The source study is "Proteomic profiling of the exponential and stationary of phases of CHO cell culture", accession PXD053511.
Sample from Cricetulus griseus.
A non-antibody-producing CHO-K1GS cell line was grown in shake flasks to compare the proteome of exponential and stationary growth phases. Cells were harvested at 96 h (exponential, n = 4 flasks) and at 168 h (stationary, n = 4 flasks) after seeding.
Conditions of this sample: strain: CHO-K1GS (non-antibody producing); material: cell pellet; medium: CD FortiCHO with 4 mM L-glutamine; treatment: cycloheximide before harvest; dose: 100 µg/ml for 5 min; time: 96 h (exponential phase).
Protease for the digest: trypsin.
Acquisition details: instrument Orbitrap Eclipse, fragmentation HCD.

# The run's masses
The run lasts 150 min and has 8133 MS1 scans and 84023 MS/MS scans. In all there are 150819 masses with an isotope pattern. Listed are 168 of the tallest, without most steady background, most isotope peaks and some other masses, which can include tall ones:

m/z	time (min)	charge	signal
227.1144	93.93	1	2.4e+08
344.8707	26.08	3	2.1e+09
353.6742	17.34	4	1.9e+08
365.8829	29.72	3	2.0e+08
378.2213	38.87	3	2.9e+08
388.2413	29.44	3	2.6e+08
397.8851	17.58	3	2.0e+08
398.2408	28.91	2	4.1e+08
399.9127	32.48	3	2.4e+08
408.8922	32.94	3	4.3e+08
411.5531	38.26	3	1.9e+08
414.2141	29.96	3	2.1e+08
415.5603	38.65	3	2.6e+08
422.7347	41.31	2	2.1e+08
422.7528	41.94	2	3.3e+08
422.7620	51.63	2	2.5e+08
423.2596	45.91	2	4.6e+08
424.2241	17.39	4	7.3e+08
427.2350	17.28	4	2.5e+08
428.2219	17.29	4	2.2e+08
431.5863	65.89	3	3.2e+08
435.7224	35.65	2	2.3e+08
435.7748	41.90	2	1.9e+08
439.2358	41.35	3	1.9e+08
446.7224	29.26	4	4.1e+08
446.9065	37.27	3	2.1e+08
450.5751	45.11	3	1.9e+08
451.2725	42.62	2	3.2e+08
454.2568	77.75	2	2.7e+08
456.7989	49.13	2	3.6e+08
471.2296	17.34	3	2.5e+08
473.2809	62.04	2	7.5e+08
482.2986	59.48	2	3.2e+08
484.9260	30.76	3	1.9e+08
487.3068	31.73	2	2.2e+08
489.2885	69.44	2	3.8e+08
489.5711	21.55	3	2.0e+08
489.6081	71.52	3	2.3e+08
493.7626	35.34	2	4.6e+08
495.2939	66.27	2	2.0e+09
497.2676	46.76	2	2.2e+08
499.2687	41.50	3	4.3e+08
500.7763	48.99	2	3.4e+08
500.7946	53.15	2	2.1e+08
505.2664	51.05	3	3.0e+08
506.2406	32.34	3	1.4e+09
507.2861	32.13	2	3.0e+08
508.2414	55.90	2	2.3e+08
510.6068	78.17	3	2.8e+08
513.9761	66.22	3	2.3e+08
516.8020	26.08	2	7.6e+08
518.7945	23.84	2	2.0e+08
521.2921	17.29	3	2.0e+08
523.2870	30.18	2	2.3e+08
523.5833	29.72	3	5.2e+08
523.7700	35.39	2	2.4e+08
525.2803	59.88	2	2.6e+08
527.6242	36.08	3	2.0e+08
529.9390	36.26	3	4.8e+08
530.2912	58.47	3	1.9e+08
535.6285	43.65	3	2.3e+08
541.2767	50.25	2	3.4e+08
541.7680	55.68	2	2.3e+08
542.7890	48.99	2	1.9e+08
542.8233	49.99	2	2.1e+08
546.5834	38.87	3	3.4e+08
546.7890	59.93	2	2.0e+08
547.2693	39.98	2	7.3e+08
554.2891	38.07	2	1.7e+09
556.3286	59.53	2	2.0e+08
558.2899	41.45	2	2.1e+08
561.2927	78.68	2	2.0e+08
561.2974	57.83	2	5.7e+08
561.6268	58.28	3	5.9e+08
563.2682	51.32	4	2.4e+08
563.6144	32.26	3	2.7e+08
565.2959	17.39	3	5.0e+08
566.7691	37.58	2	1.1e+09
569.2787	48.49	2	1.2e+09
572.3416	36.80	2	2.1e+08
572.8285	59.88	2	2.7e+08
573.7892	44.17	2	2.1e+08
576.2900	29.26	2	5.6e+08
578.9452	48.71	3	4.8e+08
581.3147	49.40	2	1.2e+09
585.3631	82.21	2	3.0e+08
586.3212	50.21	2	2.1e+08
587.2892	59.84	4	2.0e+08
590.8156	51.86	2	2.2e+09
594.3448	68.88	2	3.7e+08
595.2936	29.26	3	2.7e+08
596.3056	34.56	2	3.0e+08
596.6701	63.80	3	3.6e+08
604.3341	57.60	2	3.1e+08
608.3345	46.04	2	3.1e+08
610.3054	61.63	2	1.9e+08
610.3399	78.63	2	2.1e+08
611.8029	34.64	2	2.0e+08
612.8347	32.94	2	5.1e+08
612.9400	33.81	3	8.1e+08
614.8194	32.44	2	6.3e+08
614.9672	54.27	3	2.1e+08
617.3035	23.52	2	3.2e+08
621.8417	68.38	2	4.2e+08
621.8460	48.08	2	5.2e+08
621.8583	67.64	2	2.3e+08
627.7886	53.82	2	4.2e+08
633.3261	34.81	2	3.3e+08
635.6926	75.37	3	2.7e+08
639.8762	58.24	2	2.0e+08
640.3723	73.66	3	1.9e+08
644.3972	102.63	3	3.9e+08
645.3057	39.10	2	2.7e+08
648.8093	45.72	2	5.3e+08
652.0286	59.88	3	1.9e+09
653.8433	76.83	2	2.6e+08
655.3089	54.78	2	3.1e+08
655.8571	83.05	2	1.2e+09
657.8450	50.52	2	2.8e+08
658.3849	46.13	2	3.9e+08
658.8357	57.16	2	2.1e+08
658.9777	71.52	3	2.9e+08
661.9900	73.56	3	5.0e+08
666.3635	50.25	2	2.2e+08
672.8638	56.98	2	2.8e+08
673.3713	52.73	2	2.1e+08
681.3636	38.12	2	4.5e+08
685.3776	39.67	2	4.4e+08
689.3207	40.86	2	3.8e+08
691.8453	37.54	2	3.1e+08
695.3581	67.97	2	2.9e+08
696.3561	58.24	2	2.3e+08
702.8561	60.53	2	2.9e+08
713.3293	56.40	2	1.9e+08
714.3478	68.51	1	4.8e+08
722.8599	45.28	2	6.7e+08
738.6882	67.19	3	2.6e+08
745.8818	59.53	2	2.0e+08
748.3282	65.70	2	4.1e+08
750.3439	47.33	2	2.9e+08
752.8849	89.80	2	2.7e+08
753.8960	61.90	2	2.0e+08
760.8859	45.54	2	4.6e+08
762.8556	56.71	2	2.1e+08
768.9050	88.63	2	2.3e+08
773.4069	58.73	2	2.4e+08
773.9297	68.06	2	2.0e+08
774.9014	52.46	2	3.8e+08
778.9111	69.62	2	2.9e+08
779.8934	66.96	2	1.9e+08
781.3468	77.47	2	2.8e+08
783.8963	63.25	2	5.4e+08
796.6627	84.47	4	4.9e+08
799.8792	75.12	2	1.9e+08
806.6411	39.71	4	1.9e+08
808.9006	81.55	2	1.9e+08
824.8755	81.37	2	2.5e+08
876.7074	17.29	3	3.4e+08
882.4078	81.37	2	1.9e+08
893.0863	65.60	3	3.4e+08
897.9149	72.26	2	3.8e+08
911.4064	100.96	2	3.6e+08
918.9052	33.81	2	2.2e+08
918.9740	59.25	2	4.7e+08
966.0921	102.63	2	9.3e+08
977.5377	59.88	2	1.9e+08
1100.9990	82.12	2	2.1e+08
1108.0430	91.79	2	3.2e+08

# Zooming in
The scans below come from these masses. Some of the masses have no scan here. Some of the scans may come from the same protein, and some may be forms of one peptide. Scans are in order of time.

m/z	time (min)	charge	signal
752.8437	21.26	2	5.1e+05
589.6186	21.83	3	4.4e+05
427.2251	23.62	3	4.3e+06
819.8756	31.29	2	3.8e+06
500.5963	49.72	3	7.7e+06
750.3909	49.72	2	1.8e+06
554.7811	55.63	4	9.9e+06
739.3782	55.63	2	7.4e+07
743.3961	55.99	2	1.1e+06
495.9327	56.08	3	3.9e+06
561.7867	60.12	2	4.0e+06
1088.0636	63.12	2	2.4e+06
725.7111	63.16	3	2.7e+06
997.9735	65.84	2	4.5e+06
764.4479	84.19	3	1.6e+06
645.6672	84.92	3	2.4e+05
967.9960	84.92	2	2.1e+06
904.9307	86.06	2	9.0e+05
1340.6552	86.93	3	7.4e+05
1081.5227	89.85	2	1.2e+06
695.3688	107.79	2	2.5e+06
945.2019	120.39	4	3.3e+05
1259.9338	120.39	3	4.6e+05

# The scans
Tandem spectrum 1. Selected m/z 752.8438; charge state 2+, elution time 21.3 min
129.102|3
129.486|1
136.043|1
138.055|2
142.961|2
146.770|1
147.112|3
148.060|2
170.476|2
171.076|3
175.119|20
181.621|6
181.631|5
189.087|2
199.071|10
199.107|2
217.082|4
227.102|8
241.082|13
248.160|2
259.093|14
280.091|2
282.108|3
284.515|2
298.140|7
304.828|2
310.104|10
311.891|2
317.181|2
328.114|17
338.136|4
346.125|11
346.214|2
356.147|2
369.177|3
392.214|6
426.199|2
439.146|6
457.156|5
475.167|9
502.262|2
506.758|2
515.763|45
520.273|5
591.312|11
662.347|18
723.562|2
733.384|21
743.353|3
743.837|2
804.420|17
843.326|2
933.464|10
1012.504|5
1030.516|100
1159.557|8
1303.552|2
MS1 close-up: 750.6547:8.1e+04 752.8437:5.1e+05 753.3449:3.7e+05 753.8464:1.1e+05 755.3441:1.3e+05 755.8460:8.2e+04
Ranked matches:
1. ESEEPEAAAAQGSTK 0.99
Protein: DNA-directed RNA polymerase I subunit RPA34 (A0A8C2N2E4)
Annotation:
- y1 +K, 147.112
- y2 +T, 248.160
- y4 +GS, 392.214
- y5 +Q, 520.273
- y6 +A, 591.312
- y7 +A, 662.347
- y8 +A, 733.384
- y9 +A, 804.420
- y10 +E, 933.464
- y11 +P, 1030.516
- y11^2, 515.763
- y12 +E, 1159.557
- b2 +ES, 217.082
- b3 +E, 346.125
- b4 +E, 475.167
- y1-18, 129.102
- y3-18, 317.181
- y5-18, 502.262
- y11-18, 1012.504
- y11-18^2, 506.758
- b2-18, 199.071
- b3-18, 328.114
- b4-18, 457.156
- a2, 189.087
- parent-18^2, 743.837
- internal-EP-28, 199.107
- internal-EP, 227.102
- internal-EE-18, 241.082
- internal-EE, 259.093
- internal-PEA, 298.140
- internal-EEP-18, 338.136
- internal-EEP, 356.147
- internal-PEAA, 369.177

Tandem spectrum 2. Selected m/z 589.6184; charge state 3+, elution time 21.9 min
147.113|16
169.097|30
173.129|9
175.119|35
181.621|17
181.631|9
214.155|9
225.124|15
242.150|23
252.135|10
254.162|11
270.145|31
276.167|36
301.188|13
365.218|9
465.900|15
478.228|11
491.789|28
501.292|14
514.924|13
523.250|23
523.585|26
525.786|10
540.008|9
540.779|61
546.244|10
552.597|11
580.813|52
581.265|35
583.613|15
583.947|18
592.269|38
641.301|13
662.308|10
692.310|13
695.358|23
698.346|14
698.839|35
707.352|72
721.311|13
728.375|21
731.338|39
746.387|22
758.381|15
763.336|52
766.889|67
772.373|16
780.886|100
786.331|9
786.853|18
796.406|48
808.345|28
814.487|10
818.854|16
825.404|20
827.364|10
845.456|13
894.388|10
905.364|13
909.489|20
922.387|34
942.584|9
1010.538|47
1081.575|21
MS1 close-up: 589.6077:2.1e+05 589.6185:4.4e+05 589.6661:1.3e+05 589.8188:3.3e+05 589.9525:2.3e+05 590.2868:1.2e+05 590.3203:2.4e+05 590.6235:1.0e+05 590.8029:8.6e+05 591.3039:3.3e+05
Ranked matches:
1. KQIMGTSVNSENSDTR 0.99
Protein: Deoxynucleotidyltransferase terminal-interacting protein 2 (Dnttip2, G3IG95)
Annotation:
- y1 +R, 175.119
- y2 +T, 276.167
- y4 +SD, 478.228
- y5 +N, 592.269
- y6 +E, 721.311
- y7 +S, 808.345
- y8 +N, 922.387
- b7, 746.387
- b8 +V, 845.456
- y8-17, 905.364
- b7-18, 728.375
- parent-18^3, 583.613
- parent-17^3, 583.947

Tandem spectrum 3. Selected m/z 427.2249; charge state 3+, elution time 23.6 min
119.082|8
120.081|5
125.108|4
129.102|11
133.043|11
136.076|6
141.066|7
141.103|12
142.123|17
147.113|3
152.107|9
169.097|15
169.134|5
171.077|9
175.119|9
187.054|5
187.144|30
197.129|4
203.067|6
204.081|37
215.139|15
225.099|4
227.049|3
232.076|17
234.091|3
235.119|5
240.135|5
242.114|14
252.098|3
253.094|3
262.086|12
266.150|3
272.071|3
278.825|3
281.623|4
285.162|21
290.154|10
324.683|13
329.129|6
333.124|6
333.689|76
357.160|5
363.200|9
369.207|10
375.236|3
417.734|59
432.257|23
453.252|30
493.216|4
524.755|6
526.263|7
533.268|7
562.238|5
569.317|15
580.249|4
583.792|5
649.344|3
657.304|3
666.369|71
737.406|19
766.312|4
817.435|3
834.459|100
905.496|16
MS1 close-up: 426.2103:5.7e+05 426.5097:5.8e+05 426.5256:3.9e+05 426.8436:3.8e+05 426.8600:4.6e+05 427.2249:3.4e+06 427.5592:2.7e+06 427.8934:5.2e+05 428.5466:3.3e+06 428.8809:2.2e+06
Ranked matches:
1. LTC(cam)APAPHGSLR 0.99
Protein: DNA-directed RNA polymerase I subunit RPA34 (A0A8C2N2E4)
Annotation:
- y1 +R, 175.119
- y3 +SL, 375.236
- y4 +G, 432.257
- y5 +H, 569.317
- y5^2, 285.162
- y6 +P, 666.369
- y6^2, 333.689
- y7 +A, 737.406
- y7^2, 369.207
- y8 +P, 834.459
- y8^2, 417.734
- y9 +A, 905.496
- y9^2, 453.252
- y10^2 +C(cam), 533.268
- y11^2 +T, 583.792
- b2 +LT, 215.139
- y6-17, 649.344
- y6-18^2, 324.683
- y8-17, 817.435
- y10-17^2, 524.755
- b2-18, 197.129
- b3-18, 357.160
- a2, 187.144
- internal-AP-28, 141.103
- internal-AP, 169.097
- internal-C(cam)A-28, 204.081
- internal-C(cam)A, 232.076
- internal-TC(cam)-28, 234.091
- internal-PH, 235.119
- internal-APA, 240.135
- internal-TC(cam), 262.086
- internal-PAP, 266.150
- internal-C(cam)AP, 329.129
- internal-TC(cam)A, 333.124
- C(cam) immonium, 133.043

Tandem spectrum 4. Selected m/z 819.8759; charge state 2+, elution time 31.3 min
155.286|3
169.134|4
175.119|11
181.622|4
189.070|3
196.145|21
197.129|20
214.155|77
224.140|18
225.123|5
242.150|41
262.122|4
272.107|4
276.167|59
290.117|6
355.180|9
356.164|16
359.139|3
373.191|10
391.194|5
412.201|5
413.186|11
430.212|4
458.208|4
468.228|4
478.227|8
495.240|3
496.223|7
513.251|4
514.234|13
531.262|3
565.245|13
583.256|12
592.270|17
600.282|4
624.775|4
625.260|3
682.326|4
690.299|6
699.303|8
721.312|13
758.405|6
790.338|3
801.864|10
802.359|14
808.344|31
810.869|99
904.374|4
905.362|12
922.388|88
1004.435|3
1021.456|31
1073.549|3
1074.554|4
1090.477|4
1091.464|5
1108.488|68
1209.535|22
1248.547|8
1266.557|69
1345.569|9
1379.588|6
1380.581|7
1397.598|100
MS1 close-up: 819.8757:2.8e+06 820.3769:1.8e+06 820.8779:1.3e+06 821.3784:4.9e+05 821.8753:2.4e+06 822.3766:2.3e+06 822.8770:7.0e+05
Against scan 2, the neutral mass is about 128.10 Da lighter. Shared peaks include scan 2's y1, y2, y4, y5, y6, y7 and y8.
Ranked matches:
1. QIMGTSVNSENSDTR 0.99
Protein: Deoxynucleotidyltransferase terminal-interacting protein 2 (Dnttip2, G3IG95)
Annotation:
- y1 +R, 175.119
- y2 +T, 276.167
- y3 +D, 391.194
- y4 +S, 478.227
- y5 +N, 592.270
- y6 +E, 721.312
- y7 +S, 808.344
- y8 +N, 922.388
- y9 +V, 1021.456
- y10 +S, 1108.488
- y11 +T, 1209.535
- y12 +G, 1266.557
- y13 +M, 1397.598
- y13^2, 699.303
- b2 +QI, 242.150
- b3 +M, 373.191
- b4 +G, 430.212
- b5 +T, 531.262
- b12, 1248.547
- y7-18, 790.338
- y8-18, 904.374
- y8-17, 905.362
- y9-17, 1004.435
- y10-18, 1090.477
- y10-17, 1091.464
- y12-18^2, 624.775
- y13-18, 1379.588
- y13-17, 1380.581
- y13-18^2, 690.299
- b2-18, 224.140
- b2-17, 225.123
- b3-18, 355.180
- b3-17, 356.164
- b4-18, 412.201
- b4-17, 413.186
- b5-18, 513.251
- b5-17, 514.234
- b6-18, 600.282
- b13-18, 1345.569
- a2, 214.155
- parent-18^2, 810.869
- internal-MG, 189.070
- internal-MGT-18, 272.107
- internal-MGT, 290.117

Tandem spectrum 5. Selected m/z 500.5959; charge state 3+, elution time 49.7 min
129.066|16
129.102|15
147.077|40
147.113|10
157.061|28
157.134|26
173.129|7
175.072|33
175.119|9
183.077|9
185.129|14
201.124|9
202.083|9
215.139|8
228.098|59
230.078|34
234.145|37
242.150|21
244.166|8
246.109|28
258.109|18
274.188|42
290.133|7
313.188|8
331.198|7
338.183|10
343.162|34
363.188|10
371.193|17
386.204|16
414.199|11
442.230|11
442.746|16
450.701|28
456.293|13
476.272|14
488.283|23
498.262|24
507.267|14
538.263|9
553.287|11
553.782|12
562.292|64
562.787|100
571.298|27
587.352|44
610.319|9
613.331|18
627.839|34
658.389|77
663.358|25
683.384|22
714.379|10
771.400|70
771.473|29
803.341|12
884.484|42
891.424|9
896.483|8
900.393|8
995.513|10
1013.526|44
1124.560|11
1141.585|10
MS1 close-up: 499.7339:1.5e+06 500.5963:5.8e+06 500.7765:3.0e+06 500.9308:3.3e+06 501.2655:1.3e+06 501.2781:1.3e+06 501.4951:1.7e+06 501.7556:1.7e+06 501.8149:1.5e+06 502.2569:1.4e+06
Ranked matches:
1. SSALQEIGTHLESK 0.99
Protein: Deoxynucleotidyltransferase terminal-interacting protein 2 (Dnttip2, G3IG95)
Annotation:
- y1 +K, 147.113
- y2 +S, 234.145
- y3 +E, 363.188
- y4 +L, 476.272
- y5 +H, 613.331
- y6 +T, 714.379
- y7 +G, 771.400
- y7^2, 386.204
- y8 +I, 884.484
- y8^2, 442.746
- y9 +E, 1013.526
- y9^2, 507.267
- y10 +Q, 1141.585
- y10^2, 571.298
- y11^2 +L, 627.839
- y12^2 +A, 663.358
- b2 +SS, 175.072
- b3 +A, 246.109
- y1-18, 129.102
- y9-18, 995.513
- y9-18^2, 498.262
- y10-17, 1124.560
- y10-18^2, 562.292
- y10-17^2, 562.787
- b2-18, 157.061
- b3-18, 228.098
- a2, 147.077
- internal-AL-28, 157.134
- internal-AL, 185.129
- internal-LQ, 242.150
- internal-QE, 258.109
- internal-ALQ, 313.188
- internal-LQE, 371.193
- internal-ALQE, 442.230

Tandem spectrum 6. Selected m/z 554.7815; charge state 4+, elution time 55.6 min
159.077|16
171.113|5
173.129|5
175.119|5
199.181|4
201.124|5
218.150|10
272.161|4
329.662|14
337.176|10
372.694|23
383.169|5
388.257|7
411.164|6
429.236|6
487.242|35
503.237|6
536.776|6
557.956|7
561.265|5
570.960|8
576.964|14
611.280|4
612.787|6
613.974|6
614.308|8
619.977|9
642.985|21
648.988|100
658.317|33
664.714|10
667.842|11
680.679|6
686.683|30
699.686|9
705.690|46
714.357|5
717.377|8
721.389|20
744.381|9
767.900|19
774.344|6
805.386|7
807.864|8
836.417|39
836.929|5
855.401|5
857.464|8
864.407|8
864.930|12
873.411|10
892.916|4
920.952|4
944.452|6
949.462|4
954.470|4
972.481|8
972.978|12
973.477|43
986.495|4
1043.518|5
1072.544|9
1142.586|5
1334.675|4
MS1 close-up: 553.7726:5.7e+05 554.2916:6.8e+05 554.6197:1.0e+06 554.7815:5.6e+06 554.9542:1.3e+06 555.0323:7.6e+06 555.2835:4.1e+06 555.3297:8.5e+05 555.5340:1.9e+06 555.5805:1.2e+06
Ranked matches:
1. TGISEGHTVYVVHDGFEGLAK 0.99
Protein: ATP-dependent 6-phosphofructokinase (Pfkl, A0A8C2M7T8)
Annotation:
- y2 +AK, 218.150
- y4 +GL, 388.257
- y7 +GFE, 721.389
- y8 +D, 836.417
- y9 +H, 973.477
- y9^2, 487.242
- y10 +V, 1072.544
- y10^2, 536.776
- y12 +YV, 1334.675
- y12^2, 667.842
- y13^2 +V, 717.377
- y14^2 +T, 767.900
- y15^3 +H, 557.956
- y16^3 +G, 576.964
- y17^3 +E, 619.977
- y18^2 +S, 972.978
- y18^3, 648.988
- y19^3 +I, 686.683
- y20^3 +G, 705.690
- b2 +TG, 159.077
- b3 +I, 272.161
- y2-17, 201.124
- y17-17^2, 920.952
- internal-GI, 171.113
- internal-SEGH, 411.164
Looks chimeric with: HLDHVAALFPGDVDR, charge 3, m/z 554.62; its peaks: y1 175.119, b4 503.237, y5 561.265, y6 658.317, b7 744.381, y7 805.386, b8 857.464

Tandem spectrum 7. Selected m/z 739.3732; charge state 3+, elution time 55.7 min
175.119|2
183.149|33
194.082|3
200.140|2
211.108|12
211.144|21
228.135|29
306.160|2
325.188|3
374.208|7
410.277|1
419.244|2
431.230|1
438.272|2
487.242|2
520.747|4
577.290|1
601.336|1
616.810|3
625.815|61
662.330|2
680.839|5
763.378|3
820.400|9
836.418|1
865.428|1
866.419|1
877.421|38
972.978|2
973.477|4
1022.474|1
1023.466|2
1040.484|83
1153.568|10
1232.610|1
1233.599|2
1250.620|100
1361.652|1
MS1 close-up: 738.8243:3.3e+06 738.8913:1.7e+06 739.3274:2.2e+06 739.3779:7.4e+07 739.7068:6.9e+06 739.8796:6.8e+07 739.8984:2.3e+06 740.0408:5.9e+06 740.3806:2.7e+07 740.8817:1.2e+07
The same neutral mass as scan 6, at another charge and at about the same time. Recurring here: that scan's y8, y9, y9^2 and y18^2.
Ranked matches:
1. TGISEGHTVYVVHDGFEGLAK 0.60
Protein: ATP-dependent 6-phosphofructokinase (Pfkl, A0A8C2M7T8), if the peptide is right
Annotation:
- y8, 836.418
- y9 +H, 973.477
- y9^2, 487.242
- y18^2, 972.978
- y2-18, 200.140
Looks chimeric with: VQPIYGGTNEIMR, charge 2, m/z 739.38; its peaks: y1 175.119, b2 228.135, y2 306.160, b3 325.188, y3 419.244, b4 438.272, b5 601.336, y5 662.330, y6 763.378, y7 820.400, y8 877.421, y9 1040.484, y10 1153.568, y11 1250.620

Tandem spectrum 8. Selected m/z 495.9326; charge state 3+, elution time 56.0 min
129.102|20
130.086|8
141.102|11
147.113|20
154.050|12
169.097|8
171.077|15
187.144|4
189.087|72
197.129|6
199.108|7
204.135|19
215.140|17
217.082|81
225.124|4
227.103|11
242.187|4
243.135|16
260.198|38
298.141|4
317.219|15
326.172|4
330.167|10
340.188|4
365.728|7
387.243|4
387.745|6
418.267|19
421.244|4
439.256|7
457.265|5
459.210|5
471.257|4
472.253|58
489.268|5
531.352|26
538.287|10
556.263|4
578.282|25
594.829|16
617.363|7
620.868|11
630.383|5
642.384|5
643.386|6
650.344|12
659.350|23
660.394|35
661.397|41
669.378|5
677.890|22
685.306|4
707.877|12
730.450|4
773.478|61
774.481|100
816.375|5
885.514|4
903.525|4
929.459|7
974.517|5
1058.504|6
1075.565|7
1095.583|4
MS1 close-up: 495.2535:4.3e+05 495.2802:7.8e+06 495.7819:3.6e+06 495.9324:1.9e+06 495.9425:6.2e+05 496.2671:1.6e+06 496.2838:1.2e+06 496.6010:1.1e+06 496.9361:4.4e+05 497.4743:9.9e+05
Ranked matches:
1. APELTDELKNDLK 0.99
Protein: Deoxynucleotidyltransferase terminal-interacting protein 2 (Dnttip2, G3IG95)
Annotation:
- y1 +K, 147.113
- y2 +L, 260.198
- y4 +ND, 489.268
- y5 +K, 617.363
- y6 +L, 730.450
- y6^2, 365.728
- y8 +DE, 974.517
- y9 +T, 1075.565
- y9^2, 538.287
- y10^2 +L, 594.829
- y11^2 +E, 659.350
- y12^2 +P, 707.877
- y12^3, 472.253
- b2 +AP, 169.097
- b3 +E, 298.141
- y1-18, 129.102
- y1-17, 130.086
- y2-18, 242.187
- y4-18, 471.257
- y7-18^2, 421.244
- y11-18^2, 650.344
- a2, 141.102
- internal-PEL, 340.188
- internal-PELTD, 556.263
- internal-PELTDE, 685.306
Looks chimeric with: SELELTLGK, charge 2, m/z 495.28; its peaks: y2 204.135, b2 217.082, y3 317.219, b3 330.167, y4 418.267, b4 459.210, y5 531.352, y6 660.394, y7 773.478

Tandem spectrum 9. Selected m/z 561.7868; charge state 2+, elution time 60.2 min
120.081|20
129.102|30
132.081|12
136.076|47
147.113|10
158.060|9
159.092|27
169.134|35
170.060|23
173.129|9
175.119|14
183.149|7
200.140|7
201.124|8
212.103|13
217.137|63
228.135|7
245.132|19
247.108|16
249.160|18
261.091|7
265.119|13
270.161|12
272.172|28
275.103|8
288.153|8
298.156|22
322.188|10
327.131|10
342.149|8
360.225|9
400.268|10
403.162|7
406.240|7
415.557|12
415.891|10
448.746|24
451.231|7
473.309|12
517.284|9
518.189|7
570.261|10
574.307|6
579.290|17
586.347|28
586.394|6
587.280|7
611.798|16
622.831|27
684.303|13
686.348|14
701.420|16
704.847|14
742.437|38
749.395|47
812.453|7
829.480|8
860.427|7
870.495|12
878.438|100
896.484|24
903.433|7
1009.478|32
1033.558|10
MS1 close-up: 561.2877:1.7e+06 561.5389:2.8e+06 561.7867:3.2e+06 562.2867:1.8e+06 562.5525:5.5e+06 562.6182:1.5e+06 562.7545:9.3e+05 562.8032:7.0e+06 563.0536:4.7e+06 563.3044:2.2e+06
Ranked matches:
1. IMEGLQEFR 0.99
Protein: DNA-directed RNA polymerase I subunit RPA34 (A0A8C2N2E4)
Annotation:
- y1 +R, 175.119
- y2 +F, 322.188
- y3 +E, 451.231
- y4 +Q, 579.290
- y6 +GL, 749.395
- y7 +E, 878.438
- y8 +M, 1009.478
- b2 +IM, 245.132
- y7-18, 860.427
- a2, 217.137
- F immonium, 120.081
Looks chimeric with: WKPPM(ox)IDNPNYQGVWKPR, charge 4, m/z 561.29; its peaks: y2 272.172, y3 400.268, y4 586.347, y6 742.437, y7 870.495, y8 1033.558

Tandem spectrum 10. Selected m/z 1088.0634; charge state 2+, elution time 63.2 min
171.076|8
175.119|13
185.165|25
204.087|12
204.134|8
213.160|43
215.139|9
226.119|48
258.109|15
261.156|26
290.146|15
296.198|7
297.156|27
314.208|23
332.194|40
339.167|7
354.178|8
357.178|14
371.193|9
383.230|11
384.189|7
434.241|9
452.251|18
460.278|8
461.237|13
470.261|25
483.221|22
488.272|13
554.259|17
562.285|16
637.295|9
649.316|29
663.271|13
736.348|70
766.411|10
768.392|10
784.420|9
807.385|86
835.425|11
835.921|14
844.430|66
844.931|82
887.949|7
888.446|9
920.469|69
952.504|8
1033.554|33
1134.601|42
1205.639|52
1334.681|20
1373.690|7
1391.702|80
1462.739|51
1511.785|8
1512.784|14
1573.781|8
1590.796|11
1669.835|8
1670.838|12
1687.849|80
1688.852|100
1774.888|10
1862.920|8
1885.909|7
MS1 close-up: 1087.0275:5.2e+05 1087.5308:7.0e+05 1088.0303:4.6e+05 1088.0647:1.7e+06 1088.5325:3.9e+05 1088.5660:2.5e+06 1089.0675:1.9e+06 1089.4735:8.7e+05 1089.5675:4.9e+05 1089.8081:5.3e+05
Ranked matches:
1. VLTSSPQAGEATLLASSTEAGGK 0.99
Protein: DNA-directed RNA polymerase I subunit RPA34 (A0A8C2N2E4)
Annotation:
- y2 +GK, 204.134
- y3 +G, 261.156
- y4 +A, 332.194
- y5 +E, 461.237
- y6 +T, 562.285
- y7 +S, 649.316
- y8 +S, 736.348
- y9 +A, 807.385
- y10 +L, 920.469
- y11 +L, 1033.554
- y12 +T, 1134.601
- y13 +A, 1205.639
- y14 +E, 1334.681
- y15 +G, 1391.702
- y16 +A, 1462.739
- y17 +Q, 1590.796
- y18 +P, 1687.849
- y18^2, 844.430
- y19 +S, 1774.888
- y19^2, 887.949
- b2 +VL, 213.160
- b3 +T, 314.208
- b5 +SS, 488.272
- b8 +PQA, 784.420
- y15-18, 1373.690
- y17-17, 1573.781
- y18-18, 1669.835
- y18-17, 1670.838
- y18-18^2, 835.425
- y18-17^2, 835.921
- b3-18, 296.198
- b4-18, 383.230
- b5-18, 470.261
- b8-18, 766.411
- a2, 185.165
- a5, 460.278
- internal-LT, 215.139
- internal-PQ, 226.119
- internal-AGE, 258.109
- internal-PQA, 297.156
- internal-PQAG, 354.178
- internal-SPQA, 384.189
- internal-PQAGE, 483.221
- internal-PQAGEA, 554.259
- y18^2+i, 844.931
- y19^2+i, 888.446
- y18+i, 1688.852

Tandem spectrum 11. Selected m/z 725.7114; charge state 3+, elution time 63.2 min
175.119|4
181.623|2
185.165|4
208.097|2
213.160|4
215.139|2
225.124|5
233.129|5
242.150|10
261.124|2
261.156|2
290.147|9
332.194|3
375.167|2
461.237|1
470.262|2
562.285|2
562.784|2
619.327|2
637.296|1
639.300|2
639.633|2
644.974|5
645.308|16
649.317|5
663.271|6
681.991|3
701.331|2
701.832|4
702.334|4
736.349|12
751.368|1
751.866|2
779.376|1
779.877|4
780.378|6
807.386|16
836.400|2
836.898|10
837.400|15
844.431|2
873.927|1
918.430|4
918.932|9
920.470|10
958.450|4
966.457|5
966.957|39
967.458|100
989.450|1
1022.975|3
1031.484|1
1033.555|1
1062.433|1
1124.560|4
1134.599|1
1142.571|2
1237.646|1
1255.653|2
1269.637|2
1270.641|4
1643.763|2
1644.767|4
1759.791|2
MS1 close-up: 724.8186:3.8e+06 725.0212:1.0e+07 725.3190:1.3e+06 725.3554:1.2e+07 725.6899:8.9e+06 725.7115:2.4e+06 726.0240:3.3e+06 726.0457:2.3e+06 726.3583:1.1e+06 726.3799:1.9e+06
Same neutral mass as scan 10, at another charge and at about the same time. Recurring here: scan 10's y6, y7, y8, y9, y10, y11, y12 and y18^2.
Ranked matches:
1. VLTSSPQAGEATLLASSTEAGGK 0.99
Protein: DNA-directed RNA polymerase I subunit RPA34 (A0A8C2N2E4)
Annotation:
- y3 +GGK, 261.156
- y4 +A, 332.194
- y5 +E, 461.237
- y6 +T, 562.285
- y7 +S, 649.317
- y8 +S, 736.349
- y9 +A, 807.386
- y10 +L, 920.470
- y11 +L, 1033.555
- y12 +T, 1134.599
- y18^2, 844.431
- b2 +VL, 213.160
- b12, 1142.571
- b13 +L, 1255.653
- b5-18, 470.262
- b12-18, 1124.560
- b13-18, 1237.646
- a2, 185.165

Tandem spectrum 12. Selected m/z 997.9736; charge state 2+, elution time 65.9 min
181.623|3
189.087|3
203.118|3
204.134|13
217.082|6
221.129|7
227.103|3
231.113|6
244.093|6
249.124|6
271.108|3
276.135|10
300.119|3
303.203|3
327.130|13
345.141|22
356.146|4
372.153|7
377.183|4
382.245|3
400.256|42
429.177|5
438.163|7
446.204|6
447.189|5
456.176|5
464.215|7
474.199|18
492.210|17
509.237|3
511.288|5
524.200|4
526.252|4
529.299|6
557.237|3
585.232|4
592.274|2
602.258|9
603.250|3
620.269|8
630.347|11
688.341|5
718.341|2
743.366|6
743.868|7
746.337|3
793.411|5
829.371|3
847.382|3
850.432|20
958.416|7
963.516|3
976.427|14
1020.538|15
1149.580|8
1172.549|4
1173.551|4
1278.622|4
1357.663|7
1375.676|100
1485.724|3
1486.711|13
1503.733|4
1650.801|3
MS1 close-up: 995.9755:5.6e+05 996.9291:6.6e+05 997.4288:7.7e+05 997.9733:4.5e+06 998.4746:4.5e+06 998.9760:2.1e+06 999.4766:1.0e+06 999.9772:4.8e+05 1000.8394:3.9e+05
Ranked matches:
1. GADTFQPEEGLGYTEPVGK 0.99
Protein: DNA-directed RNA polymerase I subunit RPA34 (A0A8C2N2E4)
Annotation:
- y2 +GK, 204.134
- y3 +V, 303.203
- y4 +P, 400.256
- y5 +E, 529.299
- y6 +T, 630.347
- y7 +Y, 793.411
- y8 +G, 850.432
- y9 +L, 963.516
- y10 +G, 1020.538
- y11 +E, 1149.580
- y12 +E, 1278.622
- y13 +P, 1375.676
- y13^2, 688.341
- y14 +Q, 1503.733
- y15 +F, 1650.801
- b3 +GAD, 244.093
- b4 +T, 345.141
- b5 +F, 492.210
- b6 +Q, 620.269
- y4-18, 382.245
- y5-18, 511.288
- y13-18, 1357.663
- y14-18, 1485.724
- y14-17, 1486.711
- y14-18^2, 743.366
- b4-18, 327.130
- b5-18, 474.199
- b6-18, 602.258
- a5, 464.215
- a6, 592.274
- internal-DT-28, 189.087
- internal-DT, 217.082
- internal-TF-28, 221.129
- internal-PE, 227.103
- internal-TF-18, 231.113
- internal-TF, 249.124
- internal-FQ, 276.135
- internal-PEE, 356.146
- internal-TFQ, 377.183
- internal-PEEGL, 526.252
- y14-18^2+i, 743.868

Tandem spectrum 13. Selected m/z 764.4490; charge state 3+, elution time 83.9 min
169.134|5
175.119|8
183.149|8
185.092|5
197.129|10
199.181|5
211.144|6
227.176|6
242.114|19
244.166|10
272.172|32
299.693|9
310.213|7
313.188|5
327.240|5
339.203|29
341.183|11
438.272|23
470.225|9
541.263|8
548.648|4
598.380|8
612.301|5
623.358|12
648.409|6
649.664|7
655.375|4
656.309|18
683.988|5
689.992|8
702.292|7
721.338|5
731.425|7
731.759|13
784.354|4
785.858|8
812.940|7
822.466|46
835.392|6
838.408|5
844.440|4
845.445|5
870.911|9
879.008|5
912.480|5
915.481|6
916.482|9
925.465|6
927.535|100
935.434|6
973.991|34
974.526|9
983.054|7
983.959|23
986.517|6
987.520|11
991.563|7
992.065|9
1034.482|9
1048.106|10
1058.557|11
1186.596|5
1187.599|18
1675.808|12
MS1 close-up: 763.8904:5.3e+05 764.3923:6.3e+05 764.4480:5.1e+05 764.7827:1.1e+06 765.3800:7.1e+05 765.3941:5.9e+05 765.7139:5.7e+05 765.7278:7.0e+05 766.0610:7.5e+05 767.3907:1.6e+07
Ranked matches:
1. VPLQPIPTSLPPQIPDGLRPR 0.90
Protein: DNA-directed RNA polymerase I subunit RPA34 (A0A8C2N2E4)
Annotation:
- y1 +R, 175.119
- y2 +P, 272.172
- y5 +GLR, 598.380
- y5^2, 299.693
- y11^2, 623.358
- y15^2, 822.466
- y16^2 +I, 879.008
- y17^2 +P, 927.535
- y18^2 +Q, 991.563
- y19^2 +L, 1048.106
- y20^3 +P, 731.425
- b2 +VP, 197.129
- b3 +L, 310.213
- b4 +Q, 438.272
- b6 +PI, 648.409
- y18-17^2, 983.054
- a2, 169.134
- internal-PL-28, 183.149
- internal-PL, 211.144
- internal-PLQ, 339.203
- y20^3+i, 731.759
- y18^2+i, 992.065

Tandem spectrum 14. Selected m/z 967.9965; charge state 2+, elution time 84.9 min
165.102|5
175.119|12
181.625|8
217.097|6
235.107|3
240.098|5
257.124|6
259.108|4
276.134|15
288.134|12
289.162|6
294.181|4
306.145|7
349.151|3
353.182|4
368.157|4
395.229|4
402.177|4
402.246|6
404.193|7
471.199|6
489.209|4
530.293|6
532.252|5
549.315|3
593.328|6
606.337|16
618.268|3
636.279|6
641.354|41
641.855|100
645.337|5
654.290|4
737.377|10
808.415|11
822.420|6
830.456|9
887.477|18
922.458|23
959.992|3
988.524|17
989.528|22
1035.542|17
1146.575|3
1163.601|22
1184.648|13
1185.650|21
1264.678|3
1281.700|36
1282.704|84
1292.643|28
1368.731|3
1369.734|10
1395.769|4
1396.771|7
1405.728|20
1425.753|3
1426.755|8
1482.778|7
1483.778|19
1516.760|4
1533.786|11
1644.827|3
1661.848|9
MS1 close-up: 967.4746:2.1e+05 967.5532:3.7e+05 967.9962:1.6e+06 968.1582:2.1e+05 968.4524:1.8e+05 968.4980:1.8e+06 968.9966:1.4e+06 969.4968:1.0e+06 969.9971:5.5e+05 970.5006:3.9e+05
Ranked matches:
1. FSAFGGSPPVTGPGSVMALR 0.99
Protein: DNA-directed RNA polymerase I subunit RPA34 (A0A8C2N2E4)
Annotation:
- y1 +R, 175.119
- y8, 830.456
- y9 +G, 887.477
- y10 +T, 988.524
- y12 +PV, 1184.648
- y13 +P, 1281.700
- y13^2, 641.354
- y14 +S, 1368.731
- y15 +G, 1425.753
- y16 +G, 1482.778
- b2 +FS, 235.107
- b3 +A, 306.145
- b7, 654.290
- y13-17, 1264.678
- b2-18, 217.097
- b3-18, 288.134
- b7-18, 636.279
- internal-AFG, 276.134
- internal-PPV, 294.181
- internal-FGGS, 349.151
- internal-PPVT, 395.229

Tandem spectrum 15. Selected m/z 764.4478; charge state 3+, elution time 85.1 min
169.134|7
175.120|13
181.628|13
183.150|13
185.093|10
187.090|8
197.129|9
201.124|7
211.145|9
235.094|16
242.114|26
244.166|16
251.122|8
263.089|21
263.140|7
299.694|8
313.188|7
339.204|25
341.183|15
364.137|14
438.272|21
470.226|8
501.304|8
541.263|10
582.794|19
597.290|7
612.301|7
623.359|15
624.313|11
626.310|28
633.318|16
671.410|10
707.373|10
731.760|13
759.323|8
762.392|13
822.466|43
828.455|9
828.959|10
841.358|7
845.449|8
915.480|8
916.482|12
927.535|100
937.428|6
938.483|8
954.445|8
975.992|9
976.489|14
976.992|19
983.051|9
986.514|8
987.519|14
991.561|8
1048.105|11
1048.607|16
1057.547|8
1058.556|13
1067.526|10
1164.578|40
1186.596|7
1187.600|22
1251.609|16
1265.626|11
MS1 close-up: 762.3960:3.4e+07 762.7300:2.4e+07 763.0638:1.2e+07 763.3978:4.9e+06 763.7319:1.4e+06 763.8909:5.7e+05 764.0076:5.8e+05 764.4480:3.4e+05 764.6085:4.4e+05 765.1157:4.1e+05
The same precursor as scan 13. The peaks in common include scan 13's b4, y1, y5^2, y11^2, y15^2, y17^2, y18^2 and y19^2.
Ranked matches:
1. VPLQPIPTSLPPQIPDGLRPR 0.90
Protein: DNA-directed RNA polymerase I subunit RPA34 (A0A8C2N2E4)
Annotation:
- y1 +R, 175.120
- y5^2, 299.694
- y11^2, 623.359
- y15^2, 822.466
- y17^2 +PI, 927.535
- y18^2 +Q, 991.561
- y19^2 +L, 1048.105
- b2 +VP, 197.129
- b4 +LQ, 438.272
- y18-17^2, 983.051
- a2, 169.134
- internal-PLQ, 339.204
- y19^2+i, 1048.607

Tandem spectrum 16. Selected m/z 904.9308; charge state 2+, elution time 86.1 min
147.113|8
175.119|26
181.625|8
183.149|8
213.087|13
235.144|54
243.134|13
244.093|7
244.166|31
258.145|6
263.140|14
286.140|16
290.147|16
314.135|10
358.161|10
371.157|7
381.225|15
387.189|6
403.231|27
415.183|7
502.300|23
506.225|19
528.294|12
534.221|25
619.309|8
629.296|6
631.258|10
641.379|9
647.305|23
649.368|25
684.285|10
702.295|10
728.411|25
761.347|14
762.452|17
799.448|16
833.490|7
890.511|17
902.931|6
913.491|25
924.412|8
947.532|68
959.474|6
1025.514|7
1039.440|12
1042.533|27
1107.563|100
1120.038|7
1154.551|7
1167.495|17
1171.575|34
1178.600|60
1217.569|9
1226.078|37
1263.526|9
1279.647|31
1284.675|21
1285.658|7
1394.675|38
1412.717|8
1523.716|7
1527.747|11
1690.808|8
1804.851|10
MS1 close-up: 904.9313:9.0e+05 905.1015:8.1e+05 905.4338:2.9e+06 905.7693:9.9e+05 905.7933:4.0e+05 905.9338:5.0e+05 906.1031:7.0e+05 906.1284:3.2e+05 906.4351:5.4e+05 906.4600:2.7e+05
Ranked matches:
1. GDLEDTAC(cam)GGALFVIDR 0.99
Protein: Deoxynucleotidyltransferase terminal-interacting protein 2 (Dnttip2, G3IG95)
Annotation:
- y1 +R, 175.119
- y2 +D, 290.147
- y3 +I, 403.231
- y4 +V, 502.300
- y5 +F, 649.368
- y6 +L, 762.452
- y7 +A, 833.490
- y8 +G, 890.511
- y9 +G, 947.532
- y10 +C(cam), 1107.563
- y11 +A, 1178.600
- y12 +T, 1279.647
- y13 +D, 1394.675
- y14 +E, 1523.716
- b3 +GDL, 286.140
- b4 +E, 415.183
- b6 +DT, 631.258
- b7 +A, 702.295
- b7-18, 684.285
- a3, 258.145
- a4, 387.189
- internal-LE, 243.134
- internal-DLE, 358.161
Looks chimeric with: VYPDTGYINYDQLEENASLFHPK, charge 3, m/z 905.10; its peaks: y1 147.113, y2 244.166, b2 263.140, y3 381.225, y4 528.294, y5 641.379, y6 728.411, y7 799.448, y8 913.491, y9 1042.533, y10 1171.575, y12 1412.717, y13 1527.747, y14 1690.808, y15 1804.851

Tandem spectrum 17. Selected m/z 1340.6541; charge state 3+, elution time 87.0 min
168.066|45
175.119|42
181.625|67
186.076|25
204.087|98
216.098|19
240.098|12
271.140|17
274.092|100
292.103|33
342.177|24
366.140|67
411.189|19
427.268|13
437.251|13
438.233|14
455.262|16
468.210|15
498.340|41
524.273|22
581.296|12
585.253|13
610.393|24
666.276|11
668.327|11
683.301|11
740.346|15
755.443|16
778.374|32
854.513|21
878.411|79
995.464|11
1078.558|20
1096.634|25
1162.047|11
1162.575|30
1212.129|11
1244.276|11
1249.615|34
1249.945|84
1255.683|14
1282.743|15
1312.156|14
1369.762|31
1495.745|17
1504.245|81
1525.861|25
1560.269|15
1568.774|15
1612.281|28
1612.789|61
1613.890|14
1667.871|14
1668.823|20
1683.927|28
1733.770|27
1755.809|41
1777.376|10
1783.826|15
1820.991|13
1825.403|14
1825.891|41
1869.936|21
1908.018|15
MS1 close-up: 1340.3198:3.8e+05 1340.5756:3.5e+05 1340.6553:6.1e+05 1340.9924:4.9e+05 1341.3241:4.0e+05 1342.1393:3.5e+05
Ranked matches:
1. NTGPPSEISEPATDAEVSEAESHASGVSSVLEVQEPIIR as its M+1 isotope 0.99
Protein: Deoxynucleotidyltransferase terminal-interacting protein 2 (Dnttip2, G3IG95)
Annotation:
- y1 +R, 175.119
- y4 +PII, 498.340
- y6 +QE, 755.443
- y7 +V, 854.513
- y9 +LE, 1096.634
- y11 +SV, 1282.743
- y12 +S, 1369.762
- y14 +GV, 1525.861
- y16 +AS, 1683.927
- y17 +H, 1820.991
- y18 +S, 1908.018
- y22^2, 1162.575
- y23^2 +V, 1212.129
- y25^2 +AE, 1312.156
- y29^2, 1504.245
- y30^2 +E, 1568.774
- y31^2 +S, 1612.281
- y32^2 +I, 1668.823
- y35^2 +PSE, 1825.403
- y36^3 +P, 1249.615
- b2 +NT, 216.098
- b7, 683.301
- y29-17^2, 1495.745
- y30-17^2, 1560.269
- b7-17, 666.276
- b8-18, 778.374
- internal-PPSE, 411.189
- internal-PPSEI, 524.273
- internal-PATDAE, 585.253
- y36^3+i, 1249.945
- y31^2+i, 1612.789
- y35^2+i, 1825.891

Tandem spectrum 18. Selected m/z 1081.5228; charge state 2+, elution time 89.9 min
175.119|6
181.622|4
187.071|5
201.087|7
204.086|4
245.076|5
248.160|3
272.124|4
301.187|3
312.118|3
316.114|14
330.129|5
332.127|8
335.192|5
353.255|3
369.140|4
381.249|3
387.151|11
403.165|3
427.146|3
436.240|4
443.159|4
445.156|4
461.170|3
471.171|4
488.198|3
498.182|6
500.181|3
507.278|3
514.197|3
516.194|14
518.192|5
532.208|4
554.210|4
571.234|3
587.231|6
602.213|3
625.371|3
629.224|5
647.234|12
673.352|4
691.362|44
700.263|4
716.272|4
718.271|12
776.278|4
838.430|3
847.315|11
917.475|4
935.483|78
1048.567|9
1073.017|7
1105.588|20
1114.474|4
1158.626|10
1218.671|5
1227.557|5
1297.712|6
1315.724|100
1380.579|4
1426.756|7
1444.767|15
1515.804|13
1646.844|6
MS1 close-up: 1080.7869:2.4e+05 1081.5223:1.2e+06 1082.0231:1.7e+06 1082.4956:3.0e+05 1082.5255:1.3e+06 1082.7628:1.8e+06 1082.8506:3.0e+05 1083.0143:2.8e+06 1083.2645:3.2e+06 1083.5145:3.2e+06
Ranked matches:
1. ADEAEMAEPLGLPFPSATSTK 0.99
Protein: DNA-directed RNA polymerase I subunit RPA34 (A0A8C2N2E4)
Annotation:
- y2 +TK, 248.160
- y3 +S, 335.192
- y4 +T, 436.240
- y5 +A, 507.278
- y7 +PS, 691.362
- y8 +F, 838.430
- y9 +P, 935.483
- y10 +L, 1048.567
- y11 +G, 1105.588
- y12 +L, 1218.671
- y13 +P, 1315.724
- y14 +E, 1444.767
- y15 +A, 1515.804
- y16 +M, 1646.844
- b2 +AD, 187.071
- b3 +E, 316.114
- b4 +A, 387.151
- b5 +E, 516.194
- b6 +M, 647.234
- b7 +A, 718.271
- b8 +E, 847.315
- b11 +PLG, 1114.474
- b12 +L, 1227.557
- y7-18, 673.352
- y9-18, 917.475
- y13-18, 1297.712
- y14-18, 1426.756
- b4-18, 369.140
- b5-18, 498.182
- b6-18, 629.224
- b7-18, 700.263
- a5, 488.198
- internal-EA, 201.087
- internal-DE, 245.076
- internal-EAE-18, 312.118
- internal-EAE, 330.129
- internal-AEM, 332.127
- internal-PLGL, 381.249
- internal-AEMA, 403.165
- internal-DEAE, 445.156
- internal-EAEM, 461.170
- internal-PLGLPF, 625.371

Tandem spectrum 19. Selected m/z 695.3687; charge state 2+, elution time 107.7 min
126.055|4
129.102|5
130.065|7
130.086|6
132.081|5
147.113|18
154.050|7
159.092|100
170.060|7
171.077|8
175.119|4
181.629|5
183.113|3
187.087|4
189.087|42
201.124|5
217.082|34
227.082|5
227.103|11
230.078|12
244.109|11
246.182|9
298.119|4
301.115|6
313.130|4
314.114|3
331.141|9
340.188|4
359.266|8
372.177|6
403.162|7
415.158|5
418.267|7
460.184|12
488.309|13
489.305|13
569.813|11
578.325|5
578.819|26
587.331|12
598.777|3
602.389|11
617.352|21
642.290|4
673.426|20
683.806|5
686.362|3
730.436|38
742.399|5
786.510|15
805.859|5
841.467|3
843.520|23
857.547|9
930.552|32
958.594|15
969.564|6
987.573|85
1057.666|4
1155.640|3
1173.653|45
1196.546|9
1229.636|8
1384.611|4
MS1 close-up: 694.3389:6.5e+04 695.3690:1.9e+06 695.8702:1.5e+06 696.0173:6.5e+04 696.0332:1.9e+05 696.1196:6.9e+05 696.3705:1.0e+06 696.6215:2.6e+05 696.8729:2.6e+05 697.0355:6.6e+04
Ranked matches:
1. SEWGSLLEELVK 0.99
Protein: ATP-dependent 6-phosphofructokinase (Pfkl, A0A8C2M7T8)
Annotation:
- y1 +K, 147.113
- y2 +V, 246.182
- y3 +L, 359.266
- y4 +E, 488.309
- y5 +E, 617.352
- y6 +L, 730.436
- y7 +L, 843.520
- y8 +S, 930.552
- y9 +G, 987.573
- y10 +W, 1173.653
- y10^2, 587.331
- b2 +SE, 217.082
- b3 +W, 403.162
- b4 +G, 460.184
- y1-18, 129.102
- y1-17, 130.086
- y9-18, 969.564
- y10-18, 1155.640
- y10-18^2, 578.325
- y10-17^2, 578.819
- b6-18, 642.290
- a2, 189.087
- parent-18^2, 686.362
- internal-SL-18, 183.113
- internal-SL, 201.124
- internal-WG, 244.109
- internal-WGS-18, 313.130
- internal-WGS, 331.141
- internal-LEE, 372.177
- W immonium, 159.092
Looks chimeric with: NDANPETHAFVTSPEIVTALAIAGTLK, charge 4, m/z 695.87; its peaks: b2 230.078, b3 301.115, b4 415.158, y4 418.267, y5 489.305, y6 602.389, y7 673.426, y8 786.510, y9 857.547, y10 958.594, y11 1057.666, b13 1384.611

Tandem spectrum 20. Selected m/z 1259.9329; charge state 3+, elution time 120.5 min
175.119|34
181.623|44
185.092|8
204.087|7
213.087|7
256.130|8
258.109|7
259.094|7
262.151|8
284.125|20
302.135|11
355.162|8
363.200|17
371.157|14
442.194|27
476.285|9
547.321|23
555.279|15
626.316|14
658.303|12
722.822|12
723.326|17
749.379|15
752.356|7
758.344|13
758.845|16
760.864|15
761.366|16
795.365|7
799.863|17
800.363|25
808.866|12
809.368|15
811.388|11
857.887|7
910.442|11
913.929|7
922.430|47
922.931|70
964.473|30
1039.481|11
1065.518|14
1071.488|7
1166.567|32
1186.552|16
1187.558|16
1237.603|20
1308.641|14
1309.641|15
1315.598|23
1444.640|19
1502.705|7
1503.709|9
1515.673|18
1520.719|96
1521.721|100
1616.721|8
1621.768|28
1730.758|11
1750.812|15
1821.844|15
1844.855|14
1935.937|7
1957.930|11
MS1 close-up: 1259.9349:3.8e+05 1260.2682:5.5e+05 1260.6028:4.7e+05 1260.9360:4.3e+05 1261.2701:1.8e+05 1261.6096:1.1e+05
Ranked matches:
1. (ac)-AAADALAFHEFEEATNLLAETPDAATTSQSDALTSR 0.99
Protein: Protein YIPF (Yipf2, A0A061I5R9)
Annotation:
- y1 +R, 175.119
- y2 +S, 262.151
- y3 +T, 363.200
- y4 +L, 476.285
- y5 +A, 547.321
- y7 +SD, 749.379
- y9 +SQ, 964.473
- y10 +T, 1065.518
- y11 +T, 1166.567
- y12 +A, 1237.603
- y13 +A, 1308.641
- y15 +PD, 1520.719
- y15^2, 760.864
- y16 +T, 1621.768
- y16^2, 811.388
- y17 +E, 1750.812
- y18 +A, 1821.844
- b2 +(ac)-AA, 185.092
- b3 +A, 256.130
- b4 +D, 371.157
- b5 +A, 442.194
- b6 +L, 555.279
- b7 +A, 626.316
- b9 +FH, 910.442
- b10 +E, 1039.481
- b11 +F, 1186.552
- b12 +E, 1315.598
- b12^2, 658.303
- b13 +E, 1444.640
- b13^2, 722.822
- b14 +A, 1515.673
- b14^2, 758.344
- b15 +T, 1616.721
- b15^2, 808.866
- b16 +N, 1730.758
- b17^2 +L, 922.430
- y15-18, 1502.705
- y15-17^2, 752.356
- b15-18^2, 799.863
- internal-PD, 213.087
- internal-AAD, 258.109
- internal-EE, 259.094
- internal-PDA, 284.125
- internal-EAT, 302.135
- internal-PDAA, 355.162
- b13^2+i, 723.326
- b14^2+i, 758.845
- y15^2+i, 761.366
- b15-18^2+i, 800.363
- b15^2+i, 809.368
- b17^2+i, 922.931
- b11+i, 1187.558
- y13+i, 1309.641
- y15-18+i, 1503.709
- y15+i, 1521.721

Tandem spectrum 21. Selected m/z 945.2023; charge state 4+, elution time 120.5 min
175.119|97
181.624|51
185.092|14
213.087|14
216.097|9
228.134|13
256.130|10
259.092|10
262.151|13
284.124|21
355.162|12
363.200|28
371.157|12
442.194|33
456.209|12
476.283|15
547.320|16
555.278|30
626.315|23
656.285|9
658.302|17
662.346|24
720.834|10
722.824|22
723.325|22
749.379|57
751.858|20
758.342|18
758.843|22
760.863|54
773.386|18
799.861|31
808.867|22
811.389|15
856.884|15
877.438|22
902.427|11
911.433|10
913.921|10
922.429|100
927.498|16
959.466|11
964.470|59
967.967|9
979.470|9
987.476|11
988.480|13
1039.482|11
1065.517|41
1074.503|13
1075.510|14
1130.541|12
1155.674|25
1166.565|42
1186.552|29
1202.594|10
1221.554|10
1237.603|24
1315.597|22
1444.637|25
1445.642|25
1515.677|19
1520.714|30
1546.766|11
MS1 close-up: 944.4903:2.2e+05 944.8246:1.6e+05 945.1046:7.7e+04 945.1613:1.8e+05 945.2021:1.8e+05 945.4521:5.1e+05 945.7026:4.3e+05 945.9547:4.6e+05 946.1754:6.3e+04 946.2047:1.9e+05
The same neutral mass as scan 20, at another charge and at about the same time. Recurring here: that scan's y7, y9, y10, y11, y12, y15, y15^2 and y16^2.
Ranked matches:
1. (ac)-AAADALAFHEFEEATNLLAETPDAATTSQSDALTSR 0.99
Protein: Protein YIPF (Yipf2, A0A061I5R9)
Annotation:
- y1 +R, 175.119
- y2 +S, 262.151
- y3 +T, 363.200
- y4 +L, 476.283
- y5 +A, 547.320
- y6 +D, 662.346
- y7 +S, 749.379
- y8 +Q, 877.438
- y9 +S, 964.470
- y10 +T, 1065.517
- y11 +T, 1166.565
- y12 +A, 1237.603
- y15 +PDA, 1520.714
- y15^2, 760.863
- y16^2 +T, 811.389
- y18^2 +AE, 911.433
- y19^2 +L, 967.967
- b2 +(ac)-AA, 185.092
- b3 +A, 256.130
- b4 +D, 371.157
- b5 +A, 442.194
- b6 +L, 555.278
- b7 +A, 626.315
- b8 +F, 773.386
- b10 +HE, 1039.482
- b11 +F, 1186.552
- b12 +E, 1315.597
- b12^2, 658.302
- b13 +E, 1444.637
- b13^2, 722.824
- b14 +A, 1515.677
- b14^2, 758.342
- b15^2 +T, 808.867
- b17^2 +NL, 922.429
- y15-18^2, 751.858
- y18-18^2, 902.427
- b15-18^2, 799.861
- b16-18^2, 856.884
- b17-17^2, 913.921
- a3, 228.134
- internal-PD, 213.087
- internal-TN, 216.097
- internal-EE, 259.092
- internal-PDA, 284.124
- internal-PDAA, 355.162
- internal-PDAAT, 456.209
- b13^2+i, 723.325
- b14^2+i, 758.843
- b13+i, 1445.642

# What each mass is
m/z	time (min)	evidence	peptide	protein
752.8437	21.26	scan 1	ESEEPEAAAAQGSTK	DNA-directed RNA polymerase I subunit RPA34 (A0A8C2N2E4)
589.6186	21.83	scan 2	KQIMGTSVNSENSDTR	Dnttip2
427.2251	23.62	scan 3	LTC(cam)APAPHGSLR	DNA-directed RNA polymerase I subunit RPA34 (A0A8C2N2E4)
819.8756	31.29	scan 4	QIMGTSVNSENSDTR	Dnttip2
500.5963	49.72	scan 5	SSALQEIGTHLESK	Dnttip2
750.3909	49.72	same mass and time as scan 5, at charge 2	SSALQEIGTHLESK	Dnttip2
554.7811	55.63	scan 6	TGISEGHTVYVVHDGFEGLAK	Pfkl
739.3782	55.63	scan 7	TGISEGHTVYVVHDGFEGLAK (uncertain)	Pfkl, if the peptide is right
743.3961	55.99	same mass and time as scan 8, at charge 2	APELTDELKNDLK	Dnttip2
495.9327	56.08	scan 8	APELTDELKNDLK	Dnttip2
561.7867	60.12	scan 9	IMEGLQEFR	DNA-directed RNA polymerase I subunit RPA34 (A0A8C2N2E4)
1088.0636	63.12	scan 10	VLTSSPQAGEATLLASSTEAGGK	DNA-directed RNA polymerase I subunit RPA34 (A0A8C2N2E4)
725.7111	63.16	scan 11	VLTSSPQAGEATLLASSTEAGGK	DNA-directed RNA polymerase I subunit RPA34 (A0A8C2N2E4)
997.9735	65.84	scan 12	GADTFQPEEGLGYTEPVGK	DNA-directed RNA polymerase I subunit RPA34 (A0A8C2N2E4)
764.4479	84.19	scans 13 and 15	VPLQPIPTSLPPQIPDGLRPR	DNA-directed RNA polymerase I subunit RPA34 (A0A8C2N2E4)
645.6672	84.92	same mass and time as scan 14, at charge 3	FSAFGGSPPVTGPGSVMALR	DNA-directed RNA polymerase I subunit RPA34 (A0A8C2N2E4)
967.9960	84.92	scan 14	FSAFGGSPPVTGPGSVMALR	DNA-directed RNA polymerase I subunit RPA34 (A0A8C2N2E4)
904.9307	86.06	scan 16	GDLEDTAC(cam)GGALFVIDR	Dnttip2
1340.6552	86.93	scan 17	NTGPPSEISEPATDAEVSEAESHASGVSSVLEVQEPIIR as its M+1 isotope	Dnttip2
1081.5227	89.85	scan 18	ADEAEMAEPLGLPFPSATSTK	DNA-directed RNA polymerase I subunit RPA34 (A0A8C2N2E4)
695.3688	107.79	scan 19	SEWGSLLEELVK	Pfkl
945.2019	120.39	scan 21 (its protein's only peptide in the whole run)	(ac)-AAADALAFHEFEEATNLLAETPDAATTSQSDALTSR	Yipf2 (rests on one peptide)
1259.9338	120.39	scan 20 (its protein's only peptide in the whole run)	(ac)-AAADALAFHEFEEATNLLAETPDAATTSQSDALTSR	Yipf2 (rests on one peptide)

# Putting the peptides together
- Scans 1, 3, 9, 10, 11, 12, 13, 14, 15 and 18: 8 peptides of DNA-directed RNA polymerase I subunit RPA34 (A0A8C2N2E4). These scans cover residues 83-126, 130-170, 221-241, 250-268 and 423-437 of its 450 residues.
- Scans 2, 4, 5, 8, 16 and 17: 6 peptides of Deoxynucleotidyltransferase terminal-interacting protein 2 (Dnttip2, G3IG95). These scans cover residues 24-37, 63-101, 221-236, 480-496 and 652-664 of its 758 residues.
- Scans 6 and 19: 2 peptides of ATP-dependent 6-phosphofructokinase (Pfkl, A0A8C2M7T8). These scans cover residues 130-141 and 424-444 of its 780 residues. Scan 7 may belong here too.